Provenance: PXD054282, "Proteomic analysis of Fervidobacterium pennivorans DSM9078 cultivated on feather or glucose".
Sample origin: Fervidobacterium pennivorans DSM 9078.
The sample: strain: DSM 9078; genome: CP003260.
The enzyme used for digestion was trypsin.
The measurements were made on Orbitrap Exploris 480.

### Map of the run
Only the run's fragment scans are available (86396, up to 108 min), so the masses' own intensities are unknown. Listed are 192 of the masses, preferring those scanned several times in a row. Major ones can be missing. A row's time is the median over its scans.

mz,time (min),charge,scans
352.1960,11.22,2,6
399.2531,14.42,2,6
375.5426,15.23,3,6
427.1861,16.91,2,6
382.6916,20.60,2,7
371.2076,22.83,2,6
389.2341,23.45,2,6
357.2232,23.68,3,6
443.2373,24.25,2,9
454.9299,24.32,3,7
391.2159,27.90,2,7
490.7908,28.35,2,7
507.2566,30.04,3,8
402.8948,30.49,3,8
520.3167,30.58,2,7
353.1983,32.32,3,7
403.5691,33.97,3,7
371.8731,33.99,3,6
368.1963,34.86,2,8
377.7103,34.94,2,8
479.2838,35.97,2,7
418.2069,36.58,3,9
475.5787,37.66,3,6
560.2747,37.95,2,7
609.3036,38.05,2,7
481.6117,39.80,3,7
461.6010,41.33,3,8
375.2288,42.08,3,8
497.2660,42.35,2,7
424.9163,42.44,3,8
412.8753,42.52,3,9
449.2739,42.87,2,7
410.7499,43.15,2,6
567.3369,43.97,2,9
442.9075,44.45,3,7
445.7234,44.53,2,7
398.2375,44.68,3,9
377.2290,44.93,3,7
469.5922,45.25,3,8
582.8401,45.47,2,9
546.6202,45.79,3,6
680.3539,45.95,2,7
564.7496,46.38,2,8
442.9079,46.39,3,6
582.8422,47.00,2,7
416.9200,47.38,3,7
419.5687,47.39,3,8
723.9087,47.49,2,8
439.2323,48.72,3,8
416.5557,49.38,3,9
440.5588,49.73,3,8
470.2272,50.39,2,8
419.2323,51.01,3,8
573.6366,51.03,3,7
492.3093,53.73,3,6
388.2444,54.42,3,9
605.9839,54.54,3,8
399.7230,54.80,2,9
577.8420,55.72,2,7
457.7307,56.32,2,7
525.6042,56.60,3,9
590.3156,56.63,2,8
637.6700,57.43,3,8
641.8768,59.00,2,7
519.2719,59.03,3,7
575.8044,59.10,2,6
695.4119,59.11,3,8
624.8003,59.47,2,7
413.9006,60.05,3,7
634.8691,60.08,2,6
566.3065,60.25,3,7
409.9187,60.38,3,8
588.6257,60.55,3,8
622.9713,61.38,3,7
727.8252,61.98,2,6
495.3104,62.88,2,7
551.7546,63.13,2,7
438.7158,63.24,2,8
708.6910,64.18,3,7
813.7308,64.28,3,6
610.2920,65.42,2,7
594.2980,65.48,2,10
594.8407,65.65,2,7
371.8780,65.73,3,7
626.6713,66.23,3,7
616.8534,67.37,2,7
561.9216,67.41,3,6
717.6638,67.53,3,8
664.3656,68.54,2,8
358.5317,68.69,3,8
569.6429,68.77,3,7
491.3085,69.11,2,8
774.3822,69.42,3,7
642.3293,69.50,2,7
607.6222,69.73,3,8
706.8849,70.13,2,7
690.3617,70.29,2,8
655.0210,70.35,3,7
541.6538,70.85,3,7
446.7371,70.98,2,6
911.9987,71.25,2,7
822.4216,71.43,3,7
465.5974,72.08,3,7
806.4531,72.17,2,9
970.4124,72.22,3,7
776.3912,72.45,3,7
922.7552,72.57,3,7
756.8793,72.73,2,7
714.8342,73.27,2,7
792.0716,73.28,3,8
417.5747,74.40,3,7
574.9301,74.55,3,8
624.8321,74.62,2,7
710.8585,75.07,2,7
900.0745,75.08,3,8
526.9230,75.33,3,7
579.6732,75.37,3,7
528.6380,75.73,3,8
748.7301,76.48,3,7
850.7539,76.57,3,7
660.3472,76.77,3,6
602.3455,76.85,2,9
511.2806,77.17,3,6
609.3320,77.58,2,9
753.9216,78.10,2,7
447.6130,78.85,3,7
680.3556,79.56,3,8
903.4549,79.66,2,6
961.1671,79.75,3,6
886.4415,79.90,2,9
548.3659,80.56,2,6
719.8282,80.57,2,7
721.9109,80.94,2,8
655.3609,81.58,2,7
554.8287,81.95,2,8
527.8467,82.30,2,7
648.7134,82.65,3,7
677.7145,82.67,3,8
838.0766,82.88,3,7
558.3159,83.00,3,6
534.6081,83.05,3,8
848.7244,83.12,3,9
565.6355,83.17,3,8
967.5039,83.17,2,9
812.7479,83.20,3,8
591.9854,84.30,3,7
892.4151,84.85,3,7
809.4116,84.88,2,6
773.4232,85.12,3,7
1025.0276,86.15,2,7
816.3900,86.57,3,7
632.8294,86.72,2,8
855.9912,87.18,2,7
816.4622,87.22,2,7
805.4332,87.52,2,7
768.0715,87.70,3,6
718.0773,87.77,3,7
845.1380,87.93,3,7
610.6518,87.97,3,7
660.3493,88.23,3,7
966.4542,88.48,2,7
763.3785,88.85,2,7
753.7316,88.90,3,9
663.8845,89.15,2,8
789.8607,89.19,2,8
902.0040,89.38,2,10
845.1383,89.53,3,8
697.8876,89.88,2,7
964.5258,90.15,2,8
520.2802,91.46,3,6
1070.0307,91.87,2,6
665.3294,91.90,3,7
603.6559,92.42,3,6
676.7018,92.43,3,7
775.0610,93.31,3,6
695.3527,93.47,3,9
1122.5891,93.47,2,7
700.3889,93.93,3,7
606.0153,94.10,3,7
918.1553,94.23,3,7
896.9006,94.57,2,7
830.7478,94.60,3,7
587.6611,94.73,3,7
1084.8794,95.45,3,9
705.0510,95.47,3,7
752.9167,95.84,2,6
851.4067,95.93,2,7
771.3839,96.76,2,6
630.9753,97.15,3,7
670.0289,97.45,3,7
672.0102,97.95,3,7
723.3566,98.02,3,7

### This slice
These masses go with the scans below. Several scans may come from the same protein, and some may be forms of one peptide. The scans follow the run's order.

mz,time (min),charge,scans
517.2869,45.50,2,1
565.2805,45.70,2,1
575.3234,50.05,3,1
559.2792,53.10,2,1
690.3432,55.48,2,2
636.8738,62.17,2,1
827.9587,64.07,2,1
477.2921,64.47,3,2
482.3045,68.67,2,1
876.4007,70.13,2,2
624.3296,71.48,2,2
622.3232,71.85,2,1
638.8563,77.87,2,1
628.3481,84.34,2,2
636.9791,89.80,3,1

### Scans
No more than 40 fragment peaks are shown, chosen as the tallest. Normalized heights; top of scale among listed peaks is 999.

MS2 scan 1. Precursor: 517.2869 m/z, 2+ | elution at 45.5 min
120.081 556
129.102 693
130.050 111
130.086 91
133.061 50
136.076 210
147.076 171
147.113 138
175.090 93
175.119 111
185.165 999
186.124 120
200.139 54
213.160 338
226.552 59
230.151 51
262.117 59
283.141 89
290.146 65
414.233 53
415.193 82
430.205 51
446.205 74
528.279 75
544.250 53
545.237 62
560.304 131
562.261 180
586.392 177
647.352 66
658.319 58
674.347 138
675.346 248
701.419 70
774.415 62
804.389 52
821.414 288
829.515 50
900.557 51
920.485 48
Leading candidate: IVFNGKDIQ 99%
Ion assignments: 147.076 -> y1, 560.304 -> y5, 674.347 -> y6, 821.414 -> y7, 920.485 -> y8, 213.160 -> b2, 774.415 -> b7, 130.050 -> y1-17, 804.389 -> y7-17, 185.165 -> a2, 186.124 -> int(GK), 262.117 -> int(FN), 414.233 -> int(GKDI), 415.193 -> int(NGKD), 120.081 -> imm F

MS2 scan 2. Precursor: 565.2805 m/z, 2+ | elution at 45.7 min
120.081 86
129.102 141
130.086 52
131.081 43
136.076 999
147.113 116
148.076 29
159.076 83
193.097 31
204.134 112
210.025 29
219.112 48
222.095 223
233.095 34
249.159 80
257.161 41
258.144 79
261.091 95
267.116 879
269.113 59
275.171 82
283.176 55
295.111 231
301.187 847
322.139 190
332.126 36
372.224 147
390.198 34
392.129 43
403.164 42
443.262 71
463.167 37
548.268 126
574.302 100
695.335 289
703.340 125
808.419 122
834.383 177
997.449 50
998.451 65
Leading candidate: TGYIFGTDQK 99%
Ion assignments: 147.113 -> y1, 275.171 -> y2, 390.198 -> y3, 548.268 -> y5, 695.335 -> y6, 808.419 -> y7, 159.076 -> b2, 322.139 -> b3, 129.102 -> y1-18, 130.086 -> y1-17, 257.161 -> y2-18, 258.144 -> y2-17, 131.081 -> a2, 120.081 -> imm F, 136.076 -> imm Y
Probably mixed in: MYMEMAAPGK [z=2] - 204.134 -> y2, 295.111 -> b2, 301.187 -> y3, 372.224 -> y4, 443.262 -> y5, 574.302 -> y6, 703.340 -> y7, 834.383 -> y8, 997.449 -> y9

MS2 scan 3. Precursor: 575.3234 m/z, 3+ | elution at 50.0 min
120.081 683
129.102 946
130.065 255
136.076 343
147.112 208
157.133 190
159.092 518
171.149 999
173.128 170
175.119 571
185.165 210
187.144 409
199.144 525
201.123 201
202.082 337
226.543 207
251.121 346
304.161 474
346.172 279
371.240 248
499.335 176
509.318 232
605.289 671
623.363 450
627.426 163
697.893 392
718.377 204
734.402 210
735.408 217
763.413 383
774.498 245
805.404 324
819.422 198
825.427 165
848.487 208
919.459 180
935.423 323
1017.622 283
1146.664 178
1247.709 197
Leading candidate: VVMFTEGSVFKKPVR 99%
Ion assignments: 175.119 -> y1, 371.240 -> y3, 499.335 -> y4, 627.426 -> y5, 774.498 -> y6, 1017.622 -> y9, 509.318 -> y9^2+, 1146.664 -> y10, 1247.709 -> y11, 697.893 -> y12^2+, 763.413 -> y13^2+, 199.144 -> b2, 171.149 -> a2, 120.081 -> imm F

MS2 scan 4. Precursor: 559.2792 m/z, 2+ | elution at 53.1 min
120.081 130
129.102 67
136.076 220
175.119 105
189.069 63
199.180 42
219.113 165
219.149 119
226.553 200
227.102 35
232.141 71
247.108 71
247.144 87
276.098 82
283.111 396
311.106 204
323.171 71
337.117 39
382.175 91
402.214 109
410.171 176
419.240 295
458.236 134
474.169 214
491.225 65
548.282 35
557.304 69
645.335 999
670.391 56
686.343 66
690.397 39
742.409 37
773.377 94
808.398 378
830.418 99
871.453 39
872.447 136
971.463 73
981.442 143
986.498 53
Leading candidate: MGVC(+57.02)LVPEGR 90%
Ion assignments: 175.119 -> y1, 232.141 -> y2, 458.236 -> y4, 557.304 -> y5, 670.391 -> y6, 830.418 -> y7, 189.069 -> b2
Probably mixed in: M(+15.99)YYPEPFR [z=2] - 311.106 -> b2, 419.240 -> y3, 474.169 -> b3, 548.282 -> y4, 645.335 -> y5, 808.398 -> y6, 971.463 -> y7

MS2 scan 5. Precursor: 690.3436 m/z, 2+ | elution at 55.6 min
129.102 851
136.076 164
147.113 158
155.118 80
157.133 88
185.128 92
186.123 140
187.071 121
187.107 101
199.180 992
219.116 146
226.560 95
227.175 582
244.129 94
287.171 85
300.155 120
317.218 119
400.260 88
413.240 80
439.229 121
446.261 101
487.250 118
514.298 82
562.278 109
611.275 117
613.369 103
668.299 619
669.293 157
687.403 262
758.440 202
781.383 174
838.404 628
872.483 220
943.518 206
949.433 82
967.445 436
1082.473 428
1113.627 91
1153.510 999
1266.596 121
Leading candidate: LLADEGLGGDRTY 99%
Ion assignments: 439.229 -> y3, 611.275 -> y5, 668.299 -> y6, 781.383 -> y7, 838.404 -> y8, 967.445 -> y9, 1082.473 -> y10, 1153.510 -> y11, 1266.596 -> y12, 227.175 -> b2, 413.240 -> b4, 949.433 -> y9-18, 199.180 -> a2, 157.133 -> int(LA-28), 185.128 -> int(LA), 187.071 -> int(AD), 300.155 -> int(LAD), 136.076 -> imm Y

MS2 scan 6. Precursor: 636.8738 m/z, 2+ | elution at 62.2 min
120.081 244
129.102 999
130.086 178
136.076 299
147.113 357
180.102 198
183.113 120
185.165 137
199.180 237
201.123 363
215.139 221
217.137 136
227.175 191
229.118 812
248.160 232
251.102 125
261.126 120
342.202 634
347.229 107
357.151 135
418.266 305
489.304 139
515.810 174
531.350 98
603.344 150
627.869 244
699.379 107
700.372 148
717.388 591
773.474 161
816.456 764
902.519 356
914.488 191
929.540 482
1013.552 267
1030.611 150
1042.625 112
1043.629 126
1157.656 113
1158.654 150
Leading candidate: ELKEEILASLK 99%
Ion assignments: 147.113 -> y1, 347.229 -> y3, 418.266 -> y4, 531.350 -> y5, 773.474 -> y7, 902.519 -> y8, 1030.611 -> y9, 515.810 -> y9^2+, 1013.552 -> b9, 129.102 -> y1-18, 130.086 -> y1-17, 215.139 -> a2, 627.869 -> precursor-18^2+
Probably mixed in: IDILVNNAGITK [z=2] - 229.118 -> b2, 248.160 -> y2, 342.202 -> b3, 489.304 -> y5, 603.344 -> y6, 717.388 -> y7, 816.456 -> y8, 929.540 -> y9, 1042.625 -> y10, 1157.656 -> y11

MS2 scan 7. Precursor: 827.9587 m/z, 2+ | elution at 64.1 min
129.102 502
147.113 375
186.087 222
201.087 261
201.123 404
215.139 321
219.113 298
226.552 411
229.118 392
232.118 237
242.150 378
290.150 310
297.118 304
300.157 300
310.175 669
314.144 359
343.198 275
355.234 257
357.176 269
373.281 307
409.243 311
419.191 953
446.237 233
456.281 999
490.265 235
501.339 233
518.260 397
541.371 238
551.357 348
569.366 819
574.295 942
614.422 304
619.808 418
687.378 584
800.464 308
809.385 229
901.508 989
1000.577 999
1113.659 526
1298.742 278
Leading candidate: VEQGQIVTLIGANGAGK 99%
Ion assignments: 147.113 -> y1, 446.237 -> y5, 574.295 -> y7, 687.378 -> y8, 800.464 -> y9, 901.508 -> y10, 1000.577 -> y11, 1113.659 -> y12, 1298.742 -> y14, 229.118 -> b2, 357.176 -> b3, 129.102 -> y1-18, 201.123 -> a2, 186.087 -> int(GAG), 242.150 -> int(IGA), 314.144 -> int(QGQ), 355.234 -> int(LIGA)

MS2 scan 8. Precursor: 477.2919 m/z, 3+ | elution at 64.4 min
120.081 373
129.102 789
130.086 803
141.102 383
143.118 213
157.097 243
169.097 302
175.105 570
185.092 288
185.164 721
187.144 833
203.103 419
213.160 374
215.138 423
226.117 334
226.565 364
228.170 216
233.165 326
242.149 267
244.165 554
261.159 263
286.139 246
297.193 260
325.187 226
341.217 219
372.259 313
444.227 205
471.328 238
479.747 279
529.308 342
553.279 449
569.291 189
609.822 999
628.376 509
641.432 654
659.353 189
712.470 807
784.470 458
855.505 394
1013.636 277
Leading candidate: TTTLSTIAGLVKPK 99%
Ion assignments: 244.165 -> y2, 372.259 -> y3, 471.328 -> y4, 641.432 -> y6, 712.470 -> y7, 1013.636 -> y10, 203.103 -> b2, 129.102 -> y1-18, 130.086 -> y1-17, 185.092 -> b2-18, 286.139 -> b3-18, 175.105 -> a2, 242.149 -> int(IAG), 341.217 -> int(AGLV)

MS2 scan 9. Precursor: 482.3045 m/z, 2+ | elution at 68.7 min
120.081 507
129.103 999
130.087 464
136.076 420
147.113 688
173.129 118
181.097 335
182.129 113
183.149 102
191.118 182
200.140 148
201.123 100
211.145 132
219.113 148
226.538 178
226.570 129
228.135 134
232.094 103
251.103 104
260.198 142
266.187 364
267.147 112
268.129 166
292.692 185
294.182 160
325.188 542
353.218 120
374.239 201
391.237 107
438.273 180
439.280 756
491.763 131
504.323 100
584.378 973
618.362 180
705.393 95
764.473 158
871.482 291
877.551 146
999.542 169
Leading candidate: KAFLLPFK 99%
Ion assignments: 147.113 -> y1, 294.182 -> y2, 391.237 -> y3, 504.323 -> y4, 764.473 -> y6, 200.140 -> b2, 129.103 -> y1-18, 130.087 -> y1-17, 182.129 -> b2-18, 120.081 -> imm F

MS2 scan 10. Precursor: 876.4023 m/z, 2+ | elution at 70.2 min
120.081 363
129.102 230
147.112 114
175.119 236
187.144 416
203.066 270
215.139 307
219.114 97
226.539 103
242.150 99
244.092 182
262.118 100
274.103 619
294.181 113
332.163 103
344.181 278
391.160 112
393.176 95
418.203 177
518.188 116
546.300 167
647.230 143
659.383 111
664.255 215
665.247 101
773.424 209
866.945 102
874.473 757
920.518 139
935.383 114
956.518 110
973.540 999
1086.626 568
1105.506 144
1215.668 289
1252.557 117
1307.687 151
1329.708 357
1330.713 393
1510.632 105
Leading candidate: no reliable match

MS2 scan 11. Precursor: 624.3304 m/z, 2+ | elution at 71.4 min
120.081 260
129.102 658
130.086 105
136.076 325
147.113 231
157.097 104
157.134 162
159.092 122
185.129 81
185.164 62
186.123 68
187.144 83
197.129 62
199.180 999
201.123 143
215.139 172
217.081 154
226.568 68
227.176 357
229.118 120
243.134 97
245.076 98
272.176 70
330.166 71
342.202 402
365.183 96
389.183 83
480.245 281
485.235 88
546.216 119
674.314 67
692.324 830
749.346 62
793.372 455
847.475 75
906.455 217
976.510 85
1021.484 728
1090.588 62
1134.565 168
Leading candidate: ILDITPDGFEK 99%
Ion assignments: 147.113 -> y1, 480.245 -> y4, 692.324 -> y6, 793.372 -> y7, 906.455 -> y8, 1021.484 -> y9, 1134.565 -> y10, 227.176 -> b2, 342.202 -> b3, 129.102 -> y1-18, 130.086 -> y1-17, 674.314 -> y6-18, 199.180 -> a2, 187.144 -> int(IT-28), 197.129 -> int(IT-18), 201.123 -> int(LD-28), 215.139 -> int(IT), 229.118 -> int(LD), 330.166 -> int(DIT), 546.216 -> int(PDGFE), 120.081 -> imm F

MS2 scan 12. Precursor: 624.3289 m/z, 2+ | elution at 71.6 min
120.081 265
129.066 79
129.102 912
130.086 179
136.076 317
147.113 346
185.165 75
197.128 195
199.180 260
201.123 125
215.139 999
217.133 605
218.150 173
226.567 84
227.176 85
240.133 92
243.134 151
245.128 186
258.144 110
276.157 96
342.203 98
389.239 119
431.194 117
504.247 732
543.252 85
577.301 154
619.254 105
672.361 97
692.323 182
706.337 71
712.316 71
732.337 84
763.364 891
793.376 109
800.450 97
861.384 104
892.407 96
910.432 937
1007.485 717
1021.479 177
Same precursor as scan 11 and at about the same time. The peaks in common include that scan's b2, b3, y1, y6, y7 and y9.
Leading candidate: ILDITPDGFEK 98%
Ion assignments: 147.113 -> y1, 276.157 -> y2, 692.323 -> y6, 793.376 -> y7, 1021.479 -> y9, 227.176 -> b2, 342.203 -> b3, 129.102 -> y1-18, 130.086 -> y1-17, 258.144 -> y2-18, 199.180 -> a2, 120.081 -> imm F

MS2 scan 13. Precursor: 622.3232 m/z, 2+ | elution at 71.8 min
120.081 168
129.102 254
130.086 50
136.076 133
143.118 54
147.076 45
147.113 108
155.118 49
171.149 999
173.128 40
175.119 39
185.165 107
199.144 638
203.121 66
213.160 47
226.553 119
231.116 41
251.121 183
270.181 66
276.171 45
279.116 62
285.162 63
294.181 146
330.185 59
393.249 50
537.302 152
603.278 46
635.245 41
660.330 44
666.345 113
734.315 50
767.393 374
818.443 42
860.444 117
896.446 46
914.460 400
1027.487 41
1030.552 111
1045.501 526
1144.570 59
Relative to scan 3, the neutral mass is about 480.32 Da lighter. Recurring here: that scan's b2. Moved by the same mass: scan 3's y5 to 147.113 (y1 here), y6 to 294.181 (y2 here), y9 to 537.302 (y5 here), y10 to 666.345 (y6 here), y11 to 767.393 (y7 here).
Leading candidate: VVMFTEGSVFK 99%
Ion assignments: 147.113 -> y1, 294.181 -> y2, 393.249 -> y3, 537.302 -> y5, 666.345 -> y6, 767.393 -> y7, 914.460 -> y8, 1045.501 -> y9, 1144.570 -> y10, 199.144 -> b2, 330.185 -> b3, 129.102 -> y1-18, 130.086 -> y1-17, 276.171 -> y2-18, 896.446 -> y8-18, 1027.487 -> y9-18, 171.149 -> a2, 203.121 -> int(VM-28), 231.116 -> int(VM), 251.121 -> int(MF-28), 279.116 -> int(MF), 120.081 -> imm F
Probably mixed in: IVGISIAIDEGR [z=2] - 175.119 -> y1, 213.160 -> b2, 270.181 -> b3, 660.330 -> y6, 860.444 -> y8, 1030.552 -> y10

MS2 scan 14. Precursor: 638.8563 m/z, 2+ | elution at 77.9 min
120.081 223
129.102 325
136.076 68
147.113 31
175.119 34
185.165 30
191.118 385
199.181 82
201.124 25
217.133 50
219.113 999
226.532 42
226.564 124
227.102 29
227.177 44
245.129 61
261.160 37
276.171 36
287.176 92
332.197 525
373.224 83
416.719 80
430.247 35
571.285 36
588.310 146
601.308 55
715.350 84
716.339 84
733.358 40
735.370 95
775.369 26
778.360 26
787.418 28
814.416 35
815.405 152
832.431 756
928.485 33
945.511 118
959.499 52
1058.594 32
Leading candidate: AFLLPFKGGNNV 90%
Ion assignments: 588.310 -> y6, 832.431 -> y8, 416.719 -> y8^2+, 945.511 -> y9, 1058.594 -> y10, 219.113 -> b2, 332.197 -> b3, 571.285 -> y6-17, 815.405 -> y8-17, 928.485 -> y9-17, 191.118 -> a2, 199.181 -> int(LL-28), 217.133 -> int(PF-28), 227.177 -> int(LL), 245.129 -> int(PF), 261.160 -> int(FL), 276.171 -> int(FK), 373.224 -> int(PFK), 430.247 -> int(PFKG), 601.308 -> int(PFKGGN), 120.081 -> imm F

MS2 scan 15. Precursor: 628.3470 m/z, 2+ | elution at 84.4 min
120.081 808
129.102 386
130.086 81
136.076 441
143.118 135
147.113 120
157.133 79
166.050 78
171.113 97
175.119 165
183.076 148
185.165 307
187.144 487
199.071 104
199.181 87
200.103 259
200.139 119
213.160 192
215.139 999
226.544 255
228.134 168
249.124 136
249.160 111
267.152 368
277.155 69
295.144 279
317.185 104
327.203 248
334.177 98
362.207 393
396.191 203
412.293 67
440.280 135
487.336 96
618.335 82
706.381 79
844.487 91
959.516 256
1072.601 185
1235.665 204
Leading candidate: IGVC(+57.02)LVPEGRR 20%; GLIRQHQFEK 15%
Different peptides fit this precursor.
Ion assignments (first sequence): 175.119 -> y1, 171.113 -> b2, 143.118 -> a2
Probably mixed in: AQYGIIYIDEIDKIAR [z=3] - 200.103 -> b2, 487.336 -> y4, 844.487 -> y7, 959.516 -> y8, 1072.601 -> y9, 1235.665 -> y10

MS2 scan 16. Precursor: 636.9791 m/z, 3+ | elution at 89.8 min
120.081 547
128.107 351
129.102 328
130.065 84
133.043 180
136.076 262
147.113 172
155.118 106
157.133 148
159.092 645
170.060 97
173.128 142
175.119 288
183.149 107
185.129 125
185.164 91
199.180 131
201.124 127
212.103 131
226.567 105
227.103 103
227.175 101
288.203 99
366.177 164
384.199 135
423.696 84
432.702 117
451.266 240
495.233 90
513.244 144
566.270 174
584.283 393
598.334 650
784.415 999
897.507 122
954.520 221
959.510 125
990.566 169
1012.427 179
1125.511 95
Leading candidate: EVHFAPNC(+57.02)GLWFYLR 99%
Ion assignments: 175.119 -> y1, 288.203 -> y2, 451.266 -> y3, 598.334 -> y4, 784.415 -> y5, 954.520 -> y7, 366.177 -> b3, 513.244 -> b4, 584.283 -> b5, 1012.427 -> b9, 1125.511 -> b10, 384.199 -> y5-17^2+, 495.233 -> b4-18, 566.270 -> b5-18, 201.124 -> a2, 212.103 -> int(PN), 120.081 -> imm F, 133.043 -> imm C(cam), 136.076 -> imm Y, 159.092 -> imm W

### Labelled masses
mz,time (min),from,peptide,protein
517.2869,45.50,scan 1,IVFNGKDIQ,"Amino acid/amide ABC transporter ATP-binding protein 2, HAAT family (H9UDG9)"
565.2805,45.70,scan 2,TGYIFGTDQK,CRISPR system Cms protein Csm4 (H9UDM5)
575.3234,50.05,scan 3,VVMFTEGSVFKKPVR,CRISPR system Cms protein Csm4 (H9UDM5)
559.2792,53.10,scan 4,MGVC(+57.02)LVPEGR,"Amino acid/amide ABC transporter ATP-binding protein 2, HAAT family (H9UDG9)"
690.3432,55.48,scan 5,LLADEGLGGDRTY,CRISPR system Cms protein Csm4 (H9UDM5)
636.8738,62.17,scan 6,ELKEEILASLK,CRISPR system Cms protein Csm4 (H9UDM5)
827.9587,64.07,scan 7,VEQGQIVTLIGANGAGK,"Amino acid/amide ABC transporter ATP-binding protein 2, HAAT family (H9UDG9)"
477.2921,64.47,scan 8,TTTLSTIAGLVKPK,"Amino acid/amide ABC transporter ATP-binding protein 2, HAAT family (H9UDG9)"
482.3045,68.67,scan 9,KAFLLPFK,CRISPR system Cms protein Csm4 (H9UDM5)
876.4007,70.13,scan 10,unlabelled,-
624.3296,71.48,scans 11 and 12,ILDITPDGFEK,CRISPR system Cms protein Csm4 (H9UDM5)
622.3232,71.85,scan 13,VVMFTEGSVFK,CRISPR system Cms protein Csm4 (H9UDM5)
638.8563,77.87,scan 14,AFLLPFKGGNNV,CRISPR system Cms protein Csm4 (H9UDM5)
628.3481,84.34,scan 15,IGVC(+57.02)LVPEGRR (only a guess),"a variant or close relative of Amino acid/amide ABC transporter ATP-binding protein 2, HAAT family (H9UDG9), if the peptide is right"
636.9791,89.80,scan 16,EVHFAPNC(+57.02)GLWFYLR,CRISPR system Cms protein Csm4 (H9UDM5)

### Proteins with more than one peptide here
- Scans 1, 4, 7 and 8: 4 peptides of Amino acid/amide ABC transporter ATP-binding protein 2, HAAT family (Ferpe_1493, H9UDG9). These scans cover residues 26-56, 60-68 and 78-87 of its 236 residues. Scan 15 may belong here too.
- Scans 2, 3, 5, 6, 9, 11, 12, 13, 14 and 16: 9 peptides of CRISPR system Cms protein Csm4 (Ferpe_1551, H9UDM5). These scans cover residues 167-181, 185-208, 263-272, 276-290, 293-303 and 314-326 of its 326 residues.